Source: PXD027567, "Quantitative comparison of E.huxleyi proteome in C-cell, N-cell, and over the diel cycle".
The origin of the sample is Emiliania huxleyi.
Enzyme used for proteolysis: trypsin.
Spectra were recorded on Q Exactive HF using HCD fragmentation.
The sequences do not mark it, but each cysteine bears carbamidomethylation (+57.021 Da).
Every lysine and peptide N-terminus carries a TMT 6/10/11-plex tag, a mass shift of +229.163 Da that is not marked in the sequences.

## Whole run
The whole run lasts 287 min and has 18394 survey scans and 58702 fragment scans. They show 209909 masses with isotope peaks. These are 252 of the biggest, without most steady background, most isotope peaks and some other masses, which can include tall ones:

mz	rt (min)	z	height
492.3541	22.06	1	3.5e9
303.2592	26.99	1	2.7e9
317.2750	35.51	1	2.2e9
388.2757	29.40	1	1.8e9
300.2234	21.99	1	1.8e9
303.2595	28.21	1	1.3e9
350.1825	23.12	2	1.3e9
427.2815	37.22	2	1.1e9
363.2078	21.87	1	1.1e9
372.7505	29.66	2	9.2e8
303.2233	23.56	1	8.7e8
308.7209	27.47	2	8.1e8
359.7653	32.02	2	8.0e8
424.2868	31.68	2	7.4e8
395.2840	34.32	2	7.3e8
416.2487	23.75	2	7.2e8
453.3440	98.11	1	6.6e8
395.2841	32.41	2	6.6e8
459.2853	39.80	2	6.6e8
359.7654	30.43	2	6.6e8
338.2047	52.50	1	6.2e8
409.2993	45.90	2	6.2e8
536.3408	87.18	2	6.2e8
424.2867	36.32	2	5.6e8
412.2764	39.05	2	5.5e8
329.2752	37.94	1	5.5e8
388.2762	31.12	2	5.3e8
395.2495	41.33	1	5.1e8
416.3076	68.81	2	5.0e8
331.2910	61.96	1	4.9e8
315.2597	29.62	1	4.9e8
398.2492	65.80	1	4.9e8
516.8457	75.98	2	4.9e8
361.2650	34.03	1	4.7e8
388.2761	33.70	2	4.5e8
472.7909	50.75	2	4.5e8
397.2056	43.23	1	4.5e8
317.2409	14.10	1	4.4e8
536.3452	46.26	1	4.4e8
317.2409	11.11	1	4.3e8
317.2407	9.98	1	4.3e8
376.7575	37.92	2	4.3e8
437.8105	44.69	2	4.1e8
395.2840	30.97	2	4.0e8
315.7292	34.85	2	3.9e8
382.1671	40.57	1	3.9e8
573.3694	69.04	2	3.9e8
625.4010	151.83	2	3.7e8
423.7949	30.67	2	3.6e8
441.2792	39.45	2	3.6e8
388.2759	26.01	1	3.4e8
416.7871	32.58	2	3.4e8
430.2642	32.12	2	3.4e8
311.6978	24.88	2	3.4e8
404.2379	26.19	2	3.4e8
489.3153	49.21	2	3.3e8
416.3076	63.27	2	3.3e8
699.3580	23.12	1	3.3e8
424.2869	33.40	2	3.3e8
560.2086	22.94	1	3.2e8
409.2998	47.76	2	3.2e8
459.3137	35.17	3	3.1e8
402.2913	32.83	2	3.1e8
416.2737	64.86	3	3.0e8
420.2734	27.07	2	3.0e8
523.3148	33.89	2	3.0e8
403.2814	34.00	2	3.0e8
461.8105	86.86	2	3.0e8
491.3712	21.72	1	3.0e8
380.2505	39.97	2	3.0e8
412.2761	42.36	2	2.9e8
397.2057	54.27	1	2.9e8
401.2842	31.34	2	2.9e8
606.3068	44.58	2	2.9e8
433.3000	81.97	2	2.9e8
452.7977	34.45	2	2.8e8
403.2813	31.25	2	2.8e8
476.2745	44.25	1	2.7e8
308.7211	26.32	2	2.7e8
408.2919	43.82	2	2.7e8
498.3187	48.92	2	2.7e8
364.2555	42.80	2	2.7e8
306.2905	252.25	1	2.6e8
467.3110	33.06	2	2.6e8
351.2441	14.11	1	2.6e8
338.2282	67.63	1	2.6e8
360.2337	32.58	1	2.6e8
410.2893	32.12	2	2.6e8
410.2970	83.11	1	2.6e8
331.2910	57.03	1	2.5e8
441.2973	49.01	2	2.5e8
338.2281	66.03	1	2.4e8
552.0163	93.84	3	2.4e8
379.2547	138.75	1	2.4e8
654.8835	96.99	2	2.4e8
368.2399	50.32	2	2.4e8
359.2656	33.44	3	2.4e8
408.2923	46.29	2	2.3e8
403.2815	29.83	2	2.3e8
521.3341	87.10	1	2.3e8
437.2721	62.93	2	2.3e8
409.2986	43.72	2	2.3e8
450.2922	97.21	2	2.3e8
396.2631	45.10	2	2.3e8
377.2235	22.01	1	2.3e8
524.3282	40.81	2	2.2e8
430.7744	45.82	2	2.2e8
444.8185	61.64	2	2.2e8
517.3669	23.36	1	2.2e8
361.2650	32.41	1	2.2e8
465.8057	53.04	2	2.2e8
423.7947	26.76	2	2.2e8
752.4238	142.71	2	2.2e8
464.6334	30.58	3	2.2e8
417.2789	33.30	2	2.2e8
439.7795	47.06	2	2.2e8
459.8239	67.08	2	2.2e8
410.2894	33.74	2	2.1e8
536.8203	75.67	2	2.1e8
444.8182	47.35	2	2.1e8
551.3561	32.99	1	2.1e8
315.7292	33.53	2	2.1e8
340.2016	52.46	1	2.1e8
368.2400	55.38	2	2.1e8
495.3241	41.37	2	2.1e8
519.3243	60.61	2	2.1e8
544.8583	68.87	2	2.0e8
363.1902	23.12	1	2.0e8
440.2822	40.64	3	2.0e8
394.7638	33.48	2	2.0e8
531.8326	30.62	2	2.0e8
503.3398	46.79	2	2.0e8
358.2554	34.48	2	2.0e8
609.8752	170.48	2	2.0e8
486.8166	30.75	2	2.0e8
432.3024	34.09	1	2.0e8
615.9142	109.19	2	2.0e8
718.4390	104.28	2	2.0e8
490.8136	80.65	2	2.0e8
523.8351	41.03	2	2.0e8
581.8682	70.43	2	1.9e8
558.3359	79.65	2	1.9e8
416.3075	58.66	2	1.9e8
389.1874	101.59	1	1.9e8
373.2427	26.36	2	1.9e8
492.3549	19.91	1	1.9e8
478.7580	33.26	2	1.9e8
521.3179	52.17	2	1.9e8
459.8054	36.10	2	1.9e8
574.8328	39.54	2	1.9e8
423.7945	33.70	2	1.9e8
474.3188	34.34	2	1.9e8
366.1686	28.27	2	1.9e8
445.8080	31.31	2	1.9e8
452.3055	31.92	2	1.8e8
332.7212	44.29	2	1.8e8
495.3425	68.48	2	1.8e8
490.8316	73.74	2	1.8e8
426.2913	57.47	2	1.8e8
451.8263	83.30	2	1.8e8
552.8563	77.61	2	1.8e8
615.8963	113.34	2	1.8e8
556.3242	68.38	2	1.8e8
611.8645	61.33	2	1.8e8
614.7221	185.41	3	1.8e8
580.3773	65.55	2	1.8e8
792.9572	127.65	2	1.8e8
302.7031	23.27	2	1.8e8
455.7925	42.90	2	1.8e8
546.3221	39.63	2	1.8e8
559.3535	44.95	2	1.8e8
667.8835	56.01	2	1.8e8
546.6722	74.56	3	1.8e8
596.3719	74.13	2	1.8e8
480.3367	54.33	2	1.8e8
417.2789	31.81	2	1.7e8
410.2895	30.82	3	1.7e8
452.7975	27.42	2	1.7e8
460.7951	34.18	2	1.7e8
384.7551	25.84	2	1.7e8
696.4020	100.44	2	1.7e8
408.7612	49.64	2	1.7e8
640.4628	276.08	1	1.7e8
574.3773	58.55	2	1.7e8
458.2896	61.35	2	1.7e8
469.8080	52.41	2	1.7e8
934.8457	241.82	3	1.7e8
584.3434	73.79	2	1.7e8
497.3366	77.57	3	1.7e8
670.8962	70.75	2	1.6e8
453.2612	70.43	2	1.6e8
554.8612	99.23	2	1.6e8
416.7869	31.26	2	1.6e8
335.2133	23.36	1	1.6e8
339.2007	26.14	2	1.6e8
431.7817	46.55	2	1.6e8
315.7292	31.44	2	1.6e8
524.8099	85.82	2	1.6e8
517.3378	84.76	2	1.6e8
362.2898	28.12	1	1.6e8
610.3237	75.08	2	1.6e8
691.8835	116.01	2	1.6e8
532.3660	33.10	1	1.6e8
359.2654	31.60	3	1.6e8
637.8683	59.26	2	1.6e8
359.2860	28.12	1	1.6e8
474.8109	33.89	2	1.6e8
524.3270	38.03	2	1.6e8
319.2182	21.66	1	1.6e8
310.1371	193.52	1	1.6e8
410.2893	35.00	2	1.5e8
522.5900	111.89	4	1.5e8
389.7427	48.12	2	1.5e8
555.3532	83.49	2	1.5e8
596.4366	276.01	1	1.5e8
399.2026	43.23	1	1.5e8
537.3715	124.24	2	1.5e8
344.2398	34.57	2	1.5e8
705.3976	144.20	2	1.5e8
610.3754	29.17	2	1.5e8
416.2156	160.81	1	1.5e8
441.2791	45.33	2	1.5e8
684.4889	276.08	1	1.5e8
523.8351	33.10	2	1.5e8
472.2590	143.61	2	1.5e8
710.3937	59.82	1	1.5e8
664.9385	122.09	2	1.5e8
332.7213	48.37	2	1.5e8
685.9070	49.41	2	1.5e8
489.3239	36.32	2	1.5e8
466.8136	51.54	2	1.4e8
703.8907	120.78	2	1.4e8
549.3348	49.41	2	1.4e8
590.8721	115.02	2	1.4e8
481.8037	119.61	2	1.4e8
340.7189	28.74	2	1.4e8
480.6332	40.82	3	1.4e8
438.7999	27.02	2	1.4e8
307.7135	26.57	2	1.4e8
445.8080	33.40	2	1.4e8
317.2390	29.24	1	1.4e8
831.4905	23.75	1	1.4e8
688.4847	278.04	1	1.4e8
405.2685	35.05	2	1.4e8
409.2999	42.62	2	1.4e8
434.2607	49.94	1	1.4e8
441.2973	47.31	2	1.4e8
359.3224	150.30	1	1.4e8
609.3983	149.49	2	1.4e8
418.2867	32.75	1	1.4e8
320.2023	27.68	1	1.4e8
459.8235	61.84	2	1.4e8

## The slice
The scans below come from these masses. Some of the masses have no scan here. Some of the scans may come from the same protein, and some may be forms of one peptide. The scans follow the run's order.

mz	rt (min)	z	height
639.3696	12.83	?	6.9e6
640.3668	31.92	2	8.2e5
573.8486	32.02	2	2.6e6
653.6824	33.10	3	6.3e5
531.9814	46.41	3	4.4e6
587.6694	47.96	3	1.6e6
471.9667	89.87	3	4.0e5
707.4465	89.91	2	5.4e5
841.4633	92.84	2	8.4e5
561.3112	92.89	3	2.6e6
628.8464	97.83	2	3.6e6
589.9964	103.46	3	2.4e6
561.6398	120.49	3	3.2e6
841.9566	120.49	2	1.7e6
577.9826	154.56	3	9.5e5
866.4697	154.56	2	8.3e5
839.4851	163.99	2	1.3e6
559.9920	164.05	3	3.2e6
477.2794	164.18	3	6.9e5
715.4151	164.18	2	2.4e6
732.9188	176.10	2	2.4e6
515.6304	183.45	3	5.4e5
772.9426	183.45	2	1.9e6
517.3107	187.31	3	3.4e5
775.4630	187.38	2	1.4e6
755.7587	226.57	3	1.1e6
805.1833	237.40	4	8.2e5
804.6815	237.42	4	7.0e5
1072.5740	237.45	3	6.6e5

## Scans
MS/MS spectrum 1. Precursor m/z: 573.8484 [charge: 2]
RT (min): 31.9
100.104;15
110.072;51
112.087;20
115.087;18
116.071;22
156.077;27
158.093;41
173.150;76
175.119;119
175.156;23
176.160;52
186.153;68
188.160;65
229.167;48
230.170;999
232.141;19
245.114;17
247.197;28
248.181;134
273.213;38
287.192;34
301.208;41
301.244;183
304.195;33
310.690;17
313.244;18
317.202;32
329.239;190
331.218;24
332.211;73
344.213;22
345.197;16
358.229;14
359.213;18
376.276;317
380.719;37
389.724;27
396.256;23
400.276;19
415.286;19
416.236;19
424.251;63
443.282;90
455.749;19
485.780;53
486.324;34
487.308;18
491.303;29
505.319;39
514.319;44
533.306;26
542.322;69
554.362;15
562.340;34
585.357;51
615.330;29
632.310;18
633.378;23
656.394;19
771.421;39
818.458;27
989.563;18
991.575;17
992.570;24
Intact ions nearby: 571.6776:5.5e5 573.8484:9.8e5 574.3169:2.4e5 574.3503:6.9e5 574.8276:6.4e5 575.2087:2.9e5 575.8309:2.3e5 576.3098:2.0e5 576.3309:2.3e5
Identified fragments:
376.276,y1
491.303,y2
562.340,y3
633.378,y4
818.458,y6
329.239,b1
443.282,b2
514.319,b3
585.357,b4
656.394,b5
771.421,b6
301.244,a1
415.286,a2
486.324,a3
230.170,cleaved tag
Potential peptides:
#1 VNAAADK	99%
From: Heat shock protein 70 (EMIHUDRAFT_311681, R1DQM3)

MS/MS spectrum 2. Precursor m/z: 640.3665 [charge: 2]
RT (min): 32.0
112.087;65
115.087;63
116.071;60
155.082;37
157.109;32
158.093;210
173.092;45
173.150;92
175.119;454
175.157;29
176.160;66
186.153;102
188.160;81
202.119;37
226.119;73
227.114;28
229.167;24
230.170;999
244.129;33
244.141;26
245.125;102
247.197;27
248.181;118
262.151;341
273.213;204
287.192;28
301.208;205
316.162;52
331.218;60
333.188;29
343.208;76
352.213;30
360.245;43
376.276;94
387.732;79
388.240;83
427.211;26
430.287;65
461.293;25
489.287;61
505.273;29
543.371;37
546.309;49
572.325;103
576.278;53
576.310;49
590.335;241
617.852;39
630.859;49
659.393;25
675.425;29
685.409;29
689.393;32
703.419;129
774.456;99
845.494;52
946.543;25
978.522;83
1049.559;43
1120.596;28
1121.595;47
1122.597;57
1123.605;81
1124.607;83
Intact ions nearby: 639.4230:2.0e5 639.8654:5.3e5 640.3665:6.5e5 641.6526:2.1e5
Identified fragments:
175.119,y1
262.151,y2
333.188,y3
505.273,y5
576.310,y6
689.393,y7
978.522,y10
301.208,b1
388.240,b2
489.287,b3
590.335,b4
703.419,b5
774.456,b6
845.494,b7
946.543,b8
157.109,y1-18
158.093,y1-17
244.141,y2-18
245.125,y2-17
316.162,y3-17
572.325,b4-18
685.409,b5-18
273.213,a1
360.245,a2
461.293,a3
675.425,a5
630.859,prec-18^2
155.082,internal AT-18
173.092,internal AT
226.119,internal AAT-18
244.129,internal AAT
112.087,immonium R-17
230.170,cleaved tag
Potential peptides:
#1 ASTTIAATASR isolated at M+1	99%
From: Heat shock protein 70 (EMIHUDRAFT_311681, R1DQM3)

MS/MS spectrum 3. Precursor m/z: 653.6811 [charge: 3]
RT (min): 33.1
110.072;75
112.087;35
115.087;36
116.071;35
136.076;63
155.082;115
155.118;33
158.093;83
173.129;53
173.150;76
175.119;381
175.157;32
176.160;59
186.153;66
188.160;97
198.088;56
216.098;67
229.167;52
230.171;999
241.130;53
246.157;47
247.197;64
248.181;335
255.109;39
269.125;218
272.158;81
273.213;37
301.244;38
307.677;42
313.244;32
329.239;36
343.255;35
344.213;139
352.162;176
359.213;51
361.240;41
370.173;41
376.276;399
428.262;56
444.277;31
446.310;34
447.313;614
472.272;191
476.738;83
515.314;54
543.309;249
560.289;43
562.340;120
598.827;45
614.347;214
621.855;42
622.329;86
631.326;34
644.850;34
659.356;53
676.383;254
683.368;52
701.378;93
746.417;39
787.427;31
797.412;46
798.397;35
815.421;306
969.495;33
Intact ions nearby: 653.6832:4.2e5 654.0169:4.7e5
Identified fragments:
376.276,y1
447.313,y2
562.340,y3
676.383,y4
344.213,b1
472.272,b2
543.309,b3
614.347,b4
701.378,b5
815.421,b6
969.495,b8
659.356,y4-17
683.368,b5-18
797.412,b6-18
798.397,b6-17
444.277,a2
515.314,a3
787.427,a6
155.082,internal PG
198.088,internal NT-18
216.098,internal NT
269.125,internal NPG
370.173,internal ASNP
230.171,cleaved tag
Potential peptides:
#1 NQAASNPGNTVNDAK	99%
From: Heat shock protein 70 (EMIHUDRAFT_311681, R1DQM3)

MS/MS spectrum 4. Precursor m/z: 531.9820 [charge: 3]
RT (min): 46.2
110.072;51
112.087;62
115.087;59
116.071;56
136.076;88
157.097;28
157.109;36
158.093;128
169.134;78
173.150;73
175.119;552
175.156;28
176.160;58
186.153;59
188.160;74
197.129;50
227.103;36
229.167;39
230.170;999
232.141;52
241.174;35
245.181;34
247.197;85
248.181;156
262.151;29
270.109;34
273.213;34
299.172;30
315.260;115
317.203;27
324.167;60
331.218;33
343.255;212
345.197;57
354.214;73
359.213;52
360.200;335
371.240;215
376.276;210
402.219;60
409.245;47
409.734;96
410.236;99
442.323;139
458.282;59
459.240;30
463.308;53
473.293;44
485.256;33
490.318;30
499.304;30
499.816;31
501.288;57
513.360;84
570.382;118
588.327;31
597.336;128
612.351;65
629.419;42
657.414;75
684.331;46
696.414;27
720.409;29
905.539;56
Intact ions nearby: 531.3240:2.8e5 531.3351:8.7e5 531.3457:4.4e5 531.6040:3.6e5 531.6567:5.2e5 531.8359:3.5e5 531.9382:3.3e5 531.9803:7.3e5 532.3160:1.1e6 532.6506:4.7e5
Identified fragments:
175.119,y1
371.240,y3
597.336,y5
299.172,y5^2
343.255,b1
442.323,b2
513.360,b3
570.382,b4
657.414,b5
499.304,b8^2
612.351,b10^2
157.109,y1-18
158.093,y1-17
354.214,y3-17
315.260,a1
629.419,a5
112.087,immonium R-17
230.170,cleaved tag
Potential peptides:
#1 LVAGSPSRPEPVR	99%
From: DUF2470 domain-containing protein (EMIHUDRAFT_440918, R1CEM3)

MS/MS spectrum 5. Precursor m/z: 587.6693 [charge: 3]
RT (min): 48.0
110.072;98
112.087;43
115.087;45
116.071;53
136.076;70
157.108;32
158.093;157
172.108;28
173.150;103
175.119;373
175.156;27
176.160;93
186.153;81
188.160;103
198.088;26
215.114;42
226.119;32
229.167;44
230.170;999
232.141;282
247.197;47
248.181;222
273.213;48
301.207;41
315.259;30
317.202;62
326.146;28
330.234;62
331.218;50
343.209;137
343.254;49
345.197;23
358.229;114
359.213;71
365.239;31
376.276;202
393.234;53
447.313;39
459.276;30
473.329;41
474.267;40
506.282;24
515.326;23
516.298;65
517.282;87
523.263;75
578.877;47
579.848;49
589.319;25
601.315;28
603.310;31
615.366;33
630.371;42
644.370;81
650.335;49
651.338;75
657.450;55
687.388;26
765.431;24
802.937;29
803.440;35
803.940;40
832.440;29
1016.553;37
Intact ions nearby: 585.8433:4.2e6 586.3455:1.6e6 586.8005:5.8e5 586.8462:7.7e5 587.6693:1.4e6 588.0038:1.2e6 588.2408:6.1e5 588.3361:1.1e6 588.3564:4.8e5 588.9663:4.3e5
Identified fragments:
175.119,y1
232.141,y2
474.267,y4
603.310,y5
358.229,b1
459.276,b2
516.298,b3
615.366,b4
515.326,b6^2
579.848,b7^2
644.370,b8^2
765.431,b10^2
157.108,y1-18
158.093,y1-17
215.114,y2-17
330.234,a1
112.087,immonium R-17
230.170,cleaved tag
Potential peptides:
#1 QTGVGKEELEGR	99%
From: DUF2470 domain-containing protein (EMIHUDRAFT_440918, R1CEM3)

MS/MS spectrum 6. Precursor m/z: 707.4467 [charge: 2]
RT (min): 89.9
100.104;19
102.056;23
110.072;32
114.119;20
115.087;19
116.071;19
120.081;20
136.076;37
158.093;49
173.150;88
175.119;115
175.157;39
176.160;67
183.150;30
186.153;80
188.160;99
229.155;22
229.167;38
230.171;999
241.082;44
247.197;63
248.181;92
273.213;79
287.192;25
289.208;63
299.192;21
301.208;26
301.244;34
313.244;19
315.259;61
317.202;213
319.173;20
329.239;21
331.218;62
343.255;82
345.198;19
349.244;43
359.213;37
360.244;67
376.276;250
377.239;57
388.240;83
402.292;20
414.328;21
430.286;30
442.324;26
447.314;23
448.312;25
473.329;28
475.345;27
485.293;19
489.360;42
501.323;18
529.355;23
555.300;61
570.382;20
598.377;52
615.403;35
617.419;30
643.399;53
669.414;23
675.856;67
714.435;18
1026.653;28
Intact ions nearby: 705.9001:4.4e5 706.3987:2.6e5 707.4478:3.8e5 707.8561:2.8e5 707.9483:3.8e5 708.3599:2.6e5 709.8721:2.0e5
Identified fragments:
376.276,y1
489.360,y2
617.419,y3
1026.653,y7
317.202,b1
388.240,b2
485.293,b3
598.377,b4
669.414,b5
289.208,a1
360.244,a2
570.382,a4
230.171,cleaved tag
Potential peptides:
#1 SAPLAQQLK	99%
From: Uncharacterized protein (EMIHUDRAFT_451706, R1DLC3)

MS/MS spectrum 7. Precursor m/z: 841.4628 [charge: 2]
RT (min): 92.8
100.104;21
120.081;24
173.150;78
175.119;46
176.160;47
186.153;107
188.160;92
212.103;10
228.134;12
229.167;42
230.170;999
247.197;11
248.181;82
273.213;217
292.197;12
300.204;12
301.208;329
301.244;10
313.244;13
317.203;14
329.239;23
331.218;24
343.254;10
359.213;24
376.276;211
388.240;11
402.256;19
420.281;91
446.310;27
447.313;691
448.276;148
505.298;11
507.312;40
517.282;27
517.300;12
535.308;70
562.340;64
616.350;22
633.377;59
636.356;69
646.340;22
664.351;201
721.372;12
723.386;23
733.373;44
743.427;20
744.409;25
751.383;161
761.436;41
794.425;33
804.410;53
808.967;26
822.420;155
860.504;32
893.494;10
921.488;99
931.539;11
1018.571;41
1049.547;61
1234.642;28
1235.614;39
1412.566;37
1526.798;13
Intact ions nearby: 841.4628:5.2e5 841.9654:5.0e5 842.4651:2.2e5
Identified fragments:
376.276,y1
447.313,y2
562.340,y3
633.377,y4
761.436,y5
860.504,y6
931.539,y7
1018.571,y8
1234.642,y10
301.208,b1
448.276,b2
535.308,b3
664.351,b4
751.383,b5
822.420,b6
921.488,b7
1049.547,b8
1235.614,b10
616.350,y4-17
743.427,y5-18
744.409,y5-17
517.300,b3-18
646.340,b4-18
733.373,b5-18
804.410,b6-18
273.213,a1
420.281,a2
507.312,a3
636.356,a4
723.386,a5
794.425,a6
893.494,a7
228.134,internal VQ
120.081,immonium F
230.170,cleaved tag
Potential peptides:
#1 AFSESAVQADAK	99%
From: Heat shock protein 70 (EMIHUDRAFT_311681, R1DQM3)

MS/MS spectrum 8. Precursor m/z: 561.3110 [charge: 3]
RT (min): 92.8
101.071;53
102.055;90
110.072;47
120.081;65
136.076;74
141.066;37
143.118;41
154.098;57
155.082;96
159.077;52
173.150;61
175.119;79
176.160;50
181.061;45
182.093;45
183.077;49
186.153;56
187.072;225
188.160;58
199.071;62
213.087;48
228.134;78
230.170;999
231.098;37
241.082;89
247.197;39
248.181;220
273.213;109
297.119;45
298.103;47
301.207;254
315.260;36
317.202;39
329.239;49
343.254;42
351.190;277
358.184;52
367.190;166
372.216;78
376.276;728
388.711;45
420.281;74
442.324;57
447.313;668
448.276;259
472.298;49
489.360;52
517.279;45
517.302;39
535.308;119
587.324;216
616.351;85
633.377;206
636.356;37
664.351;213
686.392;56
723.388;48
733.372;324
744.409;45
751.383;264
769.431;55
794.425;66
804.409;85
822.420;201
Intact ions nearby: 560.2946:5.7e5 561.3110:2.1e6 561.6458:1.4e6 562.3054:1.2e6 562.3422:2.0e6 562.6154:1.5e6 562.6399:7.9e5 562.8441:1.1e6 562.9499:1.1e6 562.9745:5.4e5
Same neutral mass as scan 7, in a different charge state and at about the same time. Recurring here: that scan's b2, b3, b4, b5, b6, y1, y2 and y4.
Identified fragments:
376.276,y1
447.313,y2
633.377,y4
301.207,b1
448.276,b2
535.308,b3
664.351,b4
751.383,b5
822.420,b6
616.351,y4-17
744.409,y5-17
372.216,y5-18^2
517.302,b3-18
733.372,b5-18
804.409,b6-18
273.213,a1
420.281,a2
636.356,a4
723.388,a5
794.425,a6
141.066,internal SA-18
159.077,internal SA
187.072,internal AD
228.134,internal VQ
101.071,immonium Q
102.055,immonium E
120.081,immonium F
230.170,cleaved tag
Potential peptides:
#1 AFSESAVQADAK	99%
From: Heat shock protein 70 (EMIHUDRAFT_311681, R1DQM3)

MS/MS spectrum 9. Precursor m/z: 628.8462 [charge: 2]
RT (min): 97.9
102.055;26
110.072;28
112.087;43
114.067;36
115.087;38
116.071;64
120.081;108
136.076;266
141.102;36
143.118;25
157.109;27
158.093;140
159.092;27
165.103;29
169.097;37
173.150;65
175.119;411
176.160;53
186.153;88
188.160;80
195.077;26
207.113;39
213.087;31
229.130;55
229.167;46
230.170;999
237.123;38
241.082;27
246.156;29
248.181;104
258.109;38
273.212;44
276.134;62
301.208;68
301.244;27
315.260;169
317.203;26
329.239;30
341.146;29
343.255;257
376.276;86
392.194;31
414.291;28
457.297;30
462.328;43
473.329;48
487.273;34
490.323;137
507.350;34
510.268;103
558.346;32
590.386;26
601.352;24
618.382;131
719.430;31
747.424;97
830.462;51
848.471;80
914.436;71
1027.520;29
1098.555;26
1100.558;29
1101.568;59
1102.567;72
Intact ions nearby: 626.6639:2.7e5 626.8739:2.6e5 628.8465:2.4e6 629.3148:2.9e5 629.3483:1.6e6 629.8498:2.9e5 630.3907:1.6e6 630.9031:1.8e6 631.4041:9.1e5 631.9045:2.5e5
Identified fragments:
175.119,y1
246.156,y2
510.268,y4
914.436,y7
343.255,b1
490.323,b2
618.382,b3
747.424,b4
848.471,b5
157.109,y1-18
158.093,y1-17
229.130,y2-17
392.194,y3-17
601.352,b3-17
830.462,b5-18
315.260,a1
462.328,a2
590.386,a3
719.430,a4
258.109,internal QE
276.134,internal FQ
102.055,immonium E
112.087,immonium R-17
120.081,immonium F
136.076,immonium Y
230.170,cleaved tag
Potential peptides:
#1 LFQETYAR	99%
From: DUF2470 domain-containing protein (EMIHUDRAFT_440918, R1CEM3)

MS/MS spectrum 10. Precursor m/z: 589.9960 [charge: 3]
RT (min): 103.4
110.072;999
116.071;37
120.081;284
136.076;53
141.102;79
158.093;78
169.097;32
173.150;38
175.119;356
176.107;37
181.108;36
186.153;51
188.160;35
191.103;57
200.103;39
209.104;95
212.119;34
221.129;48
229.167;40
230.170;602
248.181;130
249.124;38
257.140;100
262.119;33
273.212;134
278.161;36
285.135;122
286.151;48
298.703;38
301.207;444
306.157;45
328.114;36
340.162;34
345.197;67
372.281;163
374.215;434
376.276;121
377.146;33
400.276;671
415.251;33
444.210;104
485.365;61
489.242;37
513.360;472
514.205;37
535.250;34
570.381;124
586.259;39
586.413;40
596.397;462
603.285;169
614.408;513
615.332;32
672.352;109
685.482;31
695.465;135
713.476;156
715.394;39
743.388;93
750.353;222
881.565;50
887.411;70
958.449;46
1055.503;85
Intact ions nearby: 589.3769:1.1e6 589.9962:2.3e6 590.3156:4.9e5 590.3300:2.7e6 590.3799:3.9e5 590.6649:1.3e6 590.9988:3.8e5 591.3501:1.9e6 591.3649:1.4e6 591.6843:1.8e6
Identified fragments:
175.119,y1
374.215,y3
489.242,y4
603.285,y5
750.353,y6
887.411,y7
444.210,y7^2
958.449,y8
1055.503,y9
301.207,b1
400.276,b2
513.360,b3
614.408,b4
713.476,b5
881.565,b7
158.093,y1-17
286.151,y2-17
586.259,y5-17
596.397,b4-18
695.465,b5-18
273.212,a1
372.281,a2
485.365,a3
586.413,a4
685.482,a5
141.102,internal PA-28
169.097,internal PA
181.108,internal AH-28
200.103,internal AQ
209.104,internal AH
257.140,internal HF-28
262.119,internal FN
285.135,internal HF
306.157,internal PAH
377.146,internal FND
514.205,internal HFND
110.072,immonium H
120.081,immonium F
230.170,cleaved tag
Potential peptides:
#1 AVITVPAHFNDAQR	99%
From: Heat shock protein 70 (EMIHUDRAFT_311681, R1DQM3)

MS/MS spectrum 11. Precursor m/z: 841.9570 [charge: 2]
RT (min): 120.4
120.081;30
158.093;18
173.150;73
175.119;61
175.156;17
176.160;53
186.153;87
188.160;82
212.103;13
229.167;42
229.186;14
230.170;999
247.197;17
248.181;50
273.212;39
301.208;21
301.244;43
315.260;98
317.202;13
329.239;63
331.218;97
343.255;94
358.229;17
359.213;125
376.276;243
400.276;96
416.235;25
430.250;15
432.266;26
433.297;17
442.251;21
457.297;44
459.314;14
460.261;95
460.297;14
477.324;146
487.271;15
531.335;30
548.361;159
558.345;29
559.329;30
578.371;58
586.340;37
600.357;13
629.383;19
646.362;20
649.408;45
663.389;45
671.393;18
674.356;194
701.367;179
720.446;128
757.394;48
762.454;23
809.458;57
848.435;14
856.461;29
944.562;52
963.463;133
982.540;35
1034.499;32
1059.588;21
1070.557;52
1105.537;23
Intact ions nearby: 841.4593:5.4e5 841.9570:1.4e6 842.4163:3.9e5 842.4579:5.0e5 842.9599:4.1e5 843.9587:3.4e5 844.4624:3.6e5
Identified fragments:
376.276,y1
477.324,y2
578.371,y3
649.408,y4
720.446,y5
982.540,y7
343.255,b1
400.276,b2
457.297,b3
586.340,b4
701.367,b5
848.435,b6
963.463,b7
1034.499,b8
1105.537,b9
459.314,y2-18
460.297,y2-17
315.260,a1
558.345,a4
120.081,immonium F
230.170,cleaved tag
Potential peptides:
#1 LGGEDFDAATTK	99%
From: Heat shock protein 70 (EMIHUDRAFT_311681, R1DQM3)

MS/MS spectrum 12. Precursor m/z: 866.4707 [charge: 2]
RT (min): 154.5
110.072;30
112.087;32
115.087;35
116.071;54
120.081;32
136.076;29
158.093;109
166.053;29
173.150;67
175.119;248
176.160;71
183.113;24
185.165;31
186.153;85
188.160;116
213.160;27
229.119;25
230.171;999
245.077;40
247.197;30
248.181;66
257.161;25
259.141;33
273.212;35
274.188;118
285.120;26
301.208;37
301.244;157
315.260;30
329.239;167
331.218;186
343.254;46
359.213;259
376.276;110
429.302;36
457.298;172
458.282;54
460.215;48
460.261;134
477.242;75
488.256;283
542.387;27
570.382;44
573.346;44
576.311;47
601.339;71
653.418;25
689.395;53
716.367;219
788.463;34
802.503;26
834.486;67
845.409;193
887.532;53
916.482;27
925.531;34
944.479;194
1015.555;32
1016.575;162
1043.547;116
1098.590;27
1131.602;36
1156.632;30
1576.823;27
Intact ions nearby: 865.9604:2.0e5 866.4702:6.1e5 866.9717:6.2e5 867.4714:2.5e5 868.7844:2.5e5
Identified fragments:
175.119,y1
477.242,y5
576.311,y6
689.395,y7
788.463,y8
887.532,y9
1016.575,y10
1131.602,y11
359.213,b1
488.256,b2
601.339,b3
716.367,b4
845.409,b5
944.479,b6
1043.547,b7
1156.632,b8
158.093,y1-17
259.141,y2-17
460.215,y5-17
331.218,a1
460.261,a2
573.346,a3
916.482,a6
1015.555,a7
185.165,internal VL-28
213.160,internal VL
229.119,internal ID
245.077,internal DE
112.087,immonium R-17
230.171,cleaved tag
Potential peptides:
#1 EEIDEVVLVGGSTR	99%
From: Heat shock protein 70 (EMIHUDRAFT_311681, R1DQM3)

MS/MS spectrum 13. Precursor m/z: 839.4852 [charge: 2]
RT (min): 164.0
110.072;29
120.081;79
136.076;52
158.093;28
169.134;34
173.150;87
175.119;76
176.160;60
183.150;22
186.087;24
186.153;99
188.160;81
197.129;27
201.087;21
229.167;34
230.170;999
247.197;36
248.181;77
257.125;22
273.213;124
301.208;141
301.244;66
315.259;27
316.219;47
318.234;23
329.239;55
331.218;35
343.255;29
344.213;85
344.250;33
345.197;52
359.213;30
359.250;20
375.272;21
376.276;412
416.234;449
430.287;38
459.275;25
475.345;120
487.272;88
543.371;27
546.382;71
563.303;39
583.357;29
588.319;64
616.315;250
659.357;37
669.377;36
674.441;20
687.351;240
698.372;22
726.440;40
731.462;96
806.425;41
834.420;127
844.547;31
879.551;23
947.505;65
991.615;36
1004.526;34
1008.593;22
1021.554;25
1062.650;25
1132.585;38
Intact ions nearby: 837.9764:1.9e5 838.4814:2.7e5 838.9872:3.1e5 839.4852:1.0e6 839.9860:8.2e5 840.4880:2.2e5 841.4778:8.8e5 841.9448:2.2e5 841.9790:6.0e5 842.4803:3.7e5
Identified fragments:
376.276,y1
475.345,y2
546.382,y3
674.441,y4
731.462,y5
844.547,y6
991.615,y7
1062.650,y8
301.208,b1
416.234,b2
487.272,b3
616.315,b4
687.351,b5
834.420,b6
947.505,b7
1004.526,b8
1132.585,b9
359.250,y1-17
273.213,a1
459.275,a3
588.319,a4
659.357,a5
806.425,a6
158.093,internal GQ-28
186.087,internal GQ
201.087,internal AE
257.125,internal GQA
120.081,immonium F
230.170,cleaved tag
Potential peptides:
#1 ADAEAFLGQAVK	99%
From: Heat shock protein 70 (EMIHUDRAFT_311681, R1DQM3)

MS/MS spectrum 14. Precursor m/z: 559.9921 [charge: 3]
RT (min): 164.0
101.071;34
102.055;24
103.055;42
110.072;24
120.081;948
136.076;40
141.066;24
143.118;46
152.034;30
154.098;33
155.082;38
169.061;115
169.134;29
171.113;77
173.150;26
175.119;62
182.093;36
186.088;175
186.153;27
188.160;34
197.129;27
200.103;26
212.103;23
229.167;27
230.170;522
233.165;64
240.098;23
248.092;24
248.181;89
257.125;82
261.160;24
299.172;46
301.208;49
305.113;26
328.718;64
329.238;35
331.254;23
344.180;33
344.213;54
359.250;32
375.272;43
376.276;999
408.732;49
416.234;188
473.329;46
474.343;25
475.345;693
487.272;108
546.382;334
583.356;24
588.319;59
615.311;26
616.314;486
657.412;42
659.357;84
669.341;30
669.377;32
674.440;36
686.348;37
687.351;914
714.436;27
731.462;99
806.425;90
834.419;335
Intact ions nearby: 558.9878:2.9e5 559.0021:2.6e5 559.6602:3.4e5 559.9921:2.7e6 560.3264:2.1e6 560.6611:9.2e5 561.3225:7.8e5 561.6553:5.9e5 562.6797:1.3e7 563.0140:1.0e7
Same neutral mass as scan 13, at another charge and at about the same time. Recurring here: that scan's b4, b5, b6, y1, y2, y3, y4 and y5.
Identified fragments:
376.276,y1
475.345,y2
546.382,y3
674.440,y4
731.462,y5
301.208,b1
416.234,b2
487.272,b3
616.314,b4
687.351,b5
834.419,b6
359.250,y1-17
657.412,y4-17
714.436,y5-17
669.341,b5-18
588.319,a4
659.357,a5
806.425,a6
143.118,internal LG-28
171.113,internal LG
186.088,internal GQ
200.103,internal QA
233.165,internal FL-28
257.125,internal GQA
261.160,internal FL
299.172,internal LGQ
101.071,immonium Q
102.055,immonium E
120.081,immonium F
230.170,cleaved tag
Potential peptides:
#1 ADAEAFLGQAVK	99%
From: Heat shock protein 70 (EMIHUDRAFT_311681, R1DQM3)

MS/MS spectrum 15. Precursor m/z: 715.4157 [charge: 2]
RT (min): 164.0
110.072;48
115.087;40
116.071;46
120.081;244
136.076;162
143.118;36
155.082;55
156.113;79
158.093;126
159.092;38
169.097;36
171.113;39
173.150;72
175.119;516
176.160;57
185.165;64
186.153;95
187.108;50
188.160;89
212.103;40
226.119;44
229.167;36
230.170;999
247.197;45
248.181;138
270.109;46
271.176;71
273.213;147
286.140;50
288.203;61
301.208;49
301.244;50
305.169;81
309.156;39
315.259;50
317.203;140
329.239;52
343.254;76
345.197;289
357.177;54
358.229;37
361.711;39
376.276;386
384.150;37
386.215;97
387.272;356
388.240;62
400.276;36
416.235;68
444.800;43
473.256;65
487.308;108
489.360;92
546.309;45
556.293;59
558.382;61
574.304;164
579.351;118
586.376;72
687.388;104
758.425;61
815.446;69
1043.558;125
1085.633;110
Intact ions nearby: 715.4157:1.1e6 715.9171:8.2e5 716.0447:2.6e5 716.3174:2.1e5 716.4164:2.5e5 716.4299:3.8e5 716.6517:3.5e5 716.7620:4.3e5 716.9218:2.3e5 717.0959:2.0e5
Identified fragments:
175.119,y1
288.203,y2
387.272,y3
1085.633,y11
345.197,b1
416.235,b2
473.256,b3
574.304,b4
687.388,b5
758.425,b6
815.446,b7
1043.558,b9
158.093,y1-17
271.176,y2-17
556.293,b4-18
317.203,a1
388.240,a2
546.309,a4
286.140,internal GLD
357.177,internal AGLD
230.170,cleaved tag
Potential peptides:
#1 DAGTIAGLDVLR	99%
From: Heat shock protein 70 (EMIHUDRAFT_311681, R1DQM3)

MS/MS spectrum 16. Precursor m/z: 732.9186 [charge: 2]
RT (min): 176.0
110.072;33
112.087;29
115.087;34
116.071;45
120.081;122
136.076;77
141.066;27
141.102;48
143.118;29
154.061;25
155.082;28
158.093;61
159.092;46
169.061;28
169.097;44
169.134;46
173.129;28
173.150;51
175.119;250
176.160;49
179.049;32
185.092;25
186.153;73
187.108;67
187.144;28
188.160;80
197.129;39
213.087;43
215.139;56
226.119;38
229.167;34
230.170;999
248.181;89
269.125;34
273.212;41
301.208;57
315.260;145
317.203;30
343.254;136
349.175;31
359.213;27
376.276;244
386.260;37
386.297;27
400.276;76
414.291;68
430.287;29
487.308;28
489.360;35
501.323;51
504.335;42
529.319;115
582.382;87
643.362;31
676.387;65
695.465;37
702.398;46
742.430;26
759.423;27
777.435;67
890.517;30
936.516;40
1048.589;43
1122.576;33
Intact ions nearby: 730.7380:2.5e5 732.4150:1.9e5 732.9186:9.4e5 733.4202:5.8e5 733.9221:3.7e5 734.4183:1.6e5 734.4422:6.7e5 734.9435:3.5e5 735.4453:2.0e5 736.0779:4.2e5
Identified fragments:
175.119,y1
936.516,y8
1122.576,y10
343.254,b1
400.276,b2
529.319,b3
676.387,b4
777.435,b5
890.517,b6
1048.589,b8
158.093,y1-17
759.423,b5-18
315.260,a1
501.323,a3
112.087,immonium R-17
120.081,immonium F
230.170,cleaved tag
Potential peptides:
#1 LGEFTITGIER	99%
From: Heat shock protein 70 (EMIHUDRAFT_311681, R1DQM3)

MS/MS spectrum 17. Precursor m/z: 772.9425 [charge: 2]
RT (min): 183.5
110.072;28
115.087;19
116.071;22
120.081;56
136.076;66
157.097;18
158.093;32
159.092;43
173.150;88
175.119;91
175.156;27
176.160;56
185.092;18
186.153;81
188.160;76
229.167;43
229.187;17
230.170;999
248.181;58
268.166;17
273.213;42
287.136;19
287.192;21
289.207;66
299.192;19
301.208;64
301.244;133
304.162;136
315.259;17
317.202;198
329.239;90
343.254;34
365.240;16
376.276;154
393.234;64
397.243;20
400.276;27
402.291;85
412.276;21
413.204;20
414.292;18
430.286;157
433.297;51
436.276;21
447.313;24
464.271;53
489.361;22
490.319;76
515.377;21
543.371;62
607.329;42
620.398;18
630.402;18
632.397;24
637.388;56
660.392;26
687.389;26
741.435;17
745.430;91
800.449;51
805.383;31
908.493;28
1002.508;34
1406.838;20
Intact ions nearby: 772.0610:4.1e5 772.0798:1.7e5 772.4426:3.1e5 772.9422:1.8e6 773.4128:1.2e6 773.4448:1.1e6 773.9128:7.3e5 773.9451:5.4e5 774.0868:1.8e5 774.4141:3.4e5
Identified fragments:
376.276,y1
433.297,y2
490.319,y3
637.388,y4
800.449,y5
1002.508,y7
317.202,b1
430.286,b2
543.371,b3
630.402,b4
745.430,b5
908.493,b6
412.276,b2-18
289.207,a1
402.291,a2
515.377,a3
120.081,immonium F
136.076,immonium Y
230.170,cleaved tag
Potential peptides:
#1 SLLSDYFGGK	99%
From: Heat shock protein 70 (EMIHUDRAFT_311681, R1DQM3)

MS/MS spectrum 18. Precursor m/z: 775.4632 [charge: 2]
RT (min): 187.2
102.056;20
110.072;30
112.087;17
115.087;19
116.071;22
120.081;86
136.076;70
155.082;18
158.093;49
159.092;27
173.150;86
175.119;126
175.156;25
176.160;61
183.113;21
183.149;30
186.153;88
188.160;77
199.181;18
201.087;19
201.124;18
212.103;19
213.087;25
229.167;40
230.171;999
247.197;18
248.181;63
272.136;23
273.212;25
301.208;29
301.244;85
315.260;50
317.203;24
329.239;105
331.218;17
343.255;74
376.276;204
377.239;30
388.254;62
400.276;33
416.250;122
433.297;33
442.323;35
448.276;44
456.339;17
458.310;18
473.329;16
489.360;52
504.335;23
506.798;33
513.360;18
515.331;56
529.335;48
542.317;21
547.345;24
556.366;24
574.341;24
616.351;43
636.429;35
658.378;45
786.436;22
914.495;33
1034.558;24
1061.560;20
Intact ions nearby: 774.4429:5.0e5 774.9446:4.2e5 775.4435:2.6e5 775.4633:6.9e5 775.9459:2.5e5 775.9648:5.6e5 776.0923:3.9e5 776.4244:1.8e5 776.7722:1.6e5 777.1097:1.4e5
Identified fragments:
376.276,y1
489.360,y2
636.429,y3
416.250,b1
529.335,b2
658.378,b3
786.436,b4
914.495,b5
1061.560,b6
388.254,a1
102.056,immonium E
120.081,immonium F
159.092,immonium W
230.171,cleaved tag
Potential peptides:
#1 WLEQQFLK	99%
From: Heat shock protein 70 (EMIHUDRAFT_311681, R1DQM3)

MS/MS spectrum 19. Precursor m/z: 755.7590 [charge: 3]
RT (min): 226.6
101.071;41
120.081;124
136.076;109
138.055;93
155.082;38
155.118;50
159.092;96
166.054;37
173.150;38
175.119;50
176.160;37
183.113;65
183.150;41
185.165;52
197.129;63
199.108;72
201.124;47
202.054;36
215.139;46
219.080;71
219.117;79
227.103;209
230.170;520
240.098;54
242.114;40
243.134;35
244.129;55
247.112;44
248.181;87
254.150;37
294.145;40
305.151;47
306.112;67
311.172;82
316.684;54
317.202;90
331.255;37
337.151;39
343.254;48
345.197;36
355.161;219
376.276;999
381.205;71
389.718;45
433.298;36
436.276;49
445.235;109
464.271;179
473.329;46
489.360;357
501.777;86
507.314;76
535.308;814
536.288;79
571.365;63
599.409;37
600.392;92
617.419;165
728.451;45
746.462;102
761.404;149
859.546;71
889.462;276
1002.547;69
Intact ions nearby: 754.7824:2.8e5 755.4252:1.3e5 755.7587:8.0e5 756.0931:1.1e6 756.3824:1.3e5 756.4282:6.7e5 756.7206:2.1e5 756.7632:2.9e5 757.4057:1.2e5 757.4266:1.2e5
Identified fragments:
376.276,y1
489.360,y2
617.419,y3
746.462,y4
859.546,y5
317.202,b1
464.271,b2
535.308,b3
761.404,b5
889.462,b6
1002.547,b7
599.409,y3-18
600.392,y3-17
728.451,y4-18
436.276,a2
507.314,a3
183.113,internal IS-18
199.108,internal PE-28
201.124,internal IS
215.139,internal LE-28
219.080,internal AM[+15.9949]
219.117,internal M[+15.9949]V-28
227.103,internal PE
243.134,internal LE
247.112,internal M[+15.9949]V
306.112,internal SAM[+15.9949]
337.151,internal PEQ-18
355.161,internal PEQ
101.071,immonium Q
120.081,immonium F
230.170,cleaved tag
Potential peptides:
#1 SFAPEQISAM[+15.9949]VLEQLK	99%
From: Heat shock protein 70 (EMIHUDRAFT_311681, R1DQM3)

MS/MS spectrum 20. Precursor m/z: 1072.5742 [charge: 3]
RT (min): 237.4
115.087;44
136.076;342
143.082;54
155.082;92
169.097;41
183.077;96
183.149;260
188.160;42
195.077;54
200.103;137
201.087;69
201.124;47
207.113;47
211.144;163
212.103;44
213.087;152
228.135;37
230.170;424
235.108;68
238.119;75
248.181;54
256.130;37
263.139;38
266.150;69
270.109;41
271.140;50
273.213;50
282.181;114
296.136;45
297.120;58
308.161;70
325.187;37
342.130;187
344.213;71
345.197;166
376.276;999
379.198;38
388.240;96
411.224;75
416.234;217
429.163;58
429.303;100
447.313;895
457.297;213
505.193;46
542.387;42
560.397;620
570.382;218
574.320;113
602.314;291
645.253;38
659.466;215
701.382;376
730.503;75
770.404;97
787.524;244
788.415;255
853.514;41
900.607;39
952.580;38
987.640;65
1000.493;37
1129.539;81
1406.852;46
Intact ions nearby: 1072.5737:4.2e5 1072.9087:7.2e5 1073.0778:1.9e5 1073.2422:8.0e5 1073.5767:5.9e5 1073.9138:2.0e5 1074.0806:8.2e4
Identified fragments:
376.276,y1
447.313,y2
560.397,y3
659.466,y4
730.503,y5
787.524,y6
900.607,y7
987.640,y8
345.197,b1
416.234,b2
602.314,b3
701.382,b4
788.415,b5
1000.493,b7
1129.539,b8
429.303,y2-18
542.387,y3-18
770.404,b5-18
388.240,a2
574.320,a3
115.087,internal AA-28
143.082,internal AA
183.077,internal AE-18
183.149,internal PL-28
200.103,internal AQ
201.087,internal AE
201.124,internal SL
207.113,internal YA-28
211.144,internal PL
212.103,internal NP
213.087,internal PD
228.135,internal GAV
235.108,internal YA
271.140,internal AAQ
282.181,internal PLA
325.187,internal NPL
342.130,internal PDE
411.224,internal PLAE
429.163,internal SPDE
505.193,internal PDEY
136.076,immonium Y
230.170,cleaved tag
Potential peptides:
#1 DAWVSPDEYAAAQANPLAESLGAVLAK	99%
From: DUF2470 domain-containing protein (EMIHUDRAFT_440918, R1CEM3)

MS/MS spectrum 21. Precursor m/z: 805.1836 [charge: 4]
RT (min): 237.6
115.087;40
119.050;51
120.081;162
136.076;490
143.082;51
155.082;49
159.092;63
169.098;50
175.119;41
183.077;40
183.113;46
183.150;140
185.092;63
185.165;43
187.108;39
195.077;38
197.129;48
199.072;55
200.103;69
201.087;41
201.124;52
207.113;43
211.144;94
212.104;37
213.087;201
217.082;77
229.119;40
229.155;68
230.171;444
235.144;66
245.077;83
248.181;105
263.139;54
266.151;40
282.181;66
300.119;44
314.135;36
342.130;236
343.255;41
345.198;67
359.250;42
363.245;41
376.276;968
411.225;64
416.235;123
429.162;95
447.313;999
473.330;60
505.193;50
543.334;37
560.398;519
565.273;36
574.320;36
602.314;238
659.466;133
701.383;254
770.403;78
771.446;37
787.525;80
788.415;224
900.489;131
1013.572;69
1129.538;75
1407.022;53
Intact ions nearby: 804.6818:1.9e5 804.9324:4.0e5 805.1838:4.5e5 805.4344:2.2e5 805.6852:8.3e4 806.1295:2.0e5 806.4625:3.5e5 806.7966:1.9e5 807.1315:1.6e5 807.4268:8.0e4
Identified fragments:
376.276,y1
447.313,y2
560.398,y3
659.466,y4
787.525,y6
345.198,b1
416.235,b2
602.314,b3
701.383,b4
788.415,b5
1129.538,b8
359.250,y1-17
770.403,b5-18
574.320,a3
115.087,internal AA-28
143.082,internal AA
169.098,internal VS-18
183.077,internal AE-18
183.113,internal SL-18
183.150,internal PL-28
185.092,internal SP
187.108,internal VS
199.072,internal ES-18
200.103,internal AQ
201.087,internal AE
201.124,internal SL
211.144,internal PL
212.104,internal NP
213.087,internal PD
217.082,internal ES
245.077,internal DE
282.181,internal PLA
300.119,internal SPD
342.130,internal PDE
411.225,internal PLAE
429.162,internal SPDE
505.193,internal PDEY
136.076,immonium Y
159.092,immonium W
230.171,cleaved tag
Potential peptides:
#1 DAWVSPDEYAAAQANPLAESLGAVLAK isolated at M+2	90%
From: DUF2470 domain-containing protein (EMIHUDRAFT_440918, R1CEM3)

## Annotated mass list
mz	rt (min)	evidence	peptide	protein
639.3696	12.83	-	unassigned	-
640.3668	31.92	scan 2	ASTTIAATASR isolated at M+1	Heat shock protein 70 (R1DQM3)
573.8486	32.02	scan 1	VNAAADK	Heat shock protein 70 (R1DQM3)
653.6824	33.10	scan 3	NQAASNPGNTVNDAK	Heat shock protein 70 (R1DQM3)
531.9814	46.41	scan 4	LVAGSPSRPEPVR	DUF2470 domain-containing protein (R1CEM3)
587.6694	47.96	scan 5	QTGVGKEELEGR	DUF2470 domain-containing protein (R1CEM3)
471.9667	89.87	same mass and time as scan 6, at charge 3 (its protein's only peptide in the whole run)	SAPLAQQLK	Uncharacterized protein (R1DLC3) (rests on one peptide)
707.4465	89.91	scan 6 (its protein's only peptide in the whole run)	SAPLAQQLK	Uncharacterized protein (R1DLC3) (rests on one peptide)
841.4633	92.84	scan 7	AFSESAVQADAK	Heat shock protein 70 (R1DQM3)
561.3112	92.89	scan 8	AFSESAVQADAK	Heat shock protein 70 (R1DQM3)
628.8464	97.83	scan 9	LFQETYAR	DUF2470 domain-containing protein (R1CEM3)
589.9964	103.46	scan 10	AVITVPAHFNDAQR	Heat shock protein 70 (R1DQM3)
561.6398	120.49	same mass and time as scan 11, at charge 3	LGGEDFDAATTK	Heat shock protein 70 (R1DQM3)
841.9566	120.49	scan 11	LGGEDFDAATTK	Heat shock protein 70 (R1DQM3)
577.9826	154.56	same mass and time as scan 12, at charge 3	EEIDEVVLVGGSTR	Heat shock protein 70 (R1DQM3)
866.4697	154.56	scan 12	EEIDEVVLVGGSTR	Heat shock protein 70 (R1DQM3)
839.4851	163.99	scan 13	ADAEAFLGQAVK	Heat shock protein 70 (R1DQM3)
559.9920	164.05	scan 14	ADAEAFLGQAVK	Heat shock protein 70 (R1DQM3)
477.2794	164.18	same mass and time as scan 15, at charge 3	DAGTIAGLDVLR	Heat shock protein 70 (R1DQM3)
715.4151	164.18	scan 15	DAGTIAGLDVLR	Heat shock protein 70 (R1DQM3)
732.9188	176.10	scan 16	LGEFTITGIER	Heat shock protein 70 (R1DQM3)
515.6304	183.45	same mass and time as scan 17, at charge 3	SLLSDYFGGK	Heat shock protein 70 (R1DQM3)
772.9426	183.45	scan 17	SLLSDYFGGK	Heat shock protein 70 (R1DQM3)
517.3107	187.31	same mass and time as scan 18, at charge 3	WLEQQFLK	Heat shock protein 70 (R1DQM3)
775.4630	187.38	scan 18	WLEQQFLK	Heat shock protein 70 (R1DQM3)
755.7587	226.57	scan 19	SFAPEQISAM[+15.9949]VLEQLK	Heat shock protein 70 (R1DQM3)
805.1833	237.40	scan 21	DAWVSPDEYAAAQANPLAESLGAVLAK isolated at M+2	DUF2470 domain-containing protein (R1CEM3)
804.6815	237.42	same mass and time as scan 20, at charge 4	DAWVSPDEYAAAQANPLAESLGAVLAK	DUF2470 domain-containing protein (R1CEM3)
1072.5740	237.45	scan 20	DAWVSPDEYAAAQANPLAESLGAVLAK	DUF2470 domain-containing protein (R1CEM3)

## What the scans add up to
- Scans 1, 2, 3, 7, 8, 10, 11, 12, 13, 14, 15, 16, 17, 18 and 19: 13 peptides of Heat shock protein 70 (EMIHUDRAFT_311681, R1DQM3). These scans cover residues 32-46, 52-63, 89-116, 118-131, 136-147, 187-206, 287-300, 306-315, 421-431, 464-474 and 489-495 of its 521 residues.
- Scans 4, 5, 9, 20 and 21: 4 peptides of DUF2470 domain-containing protein (EMIHUDRAFT_440918, R1CEM3). These scans cover residues 95-107, 182-193, 213-239 and 326-333 of its 338 residues.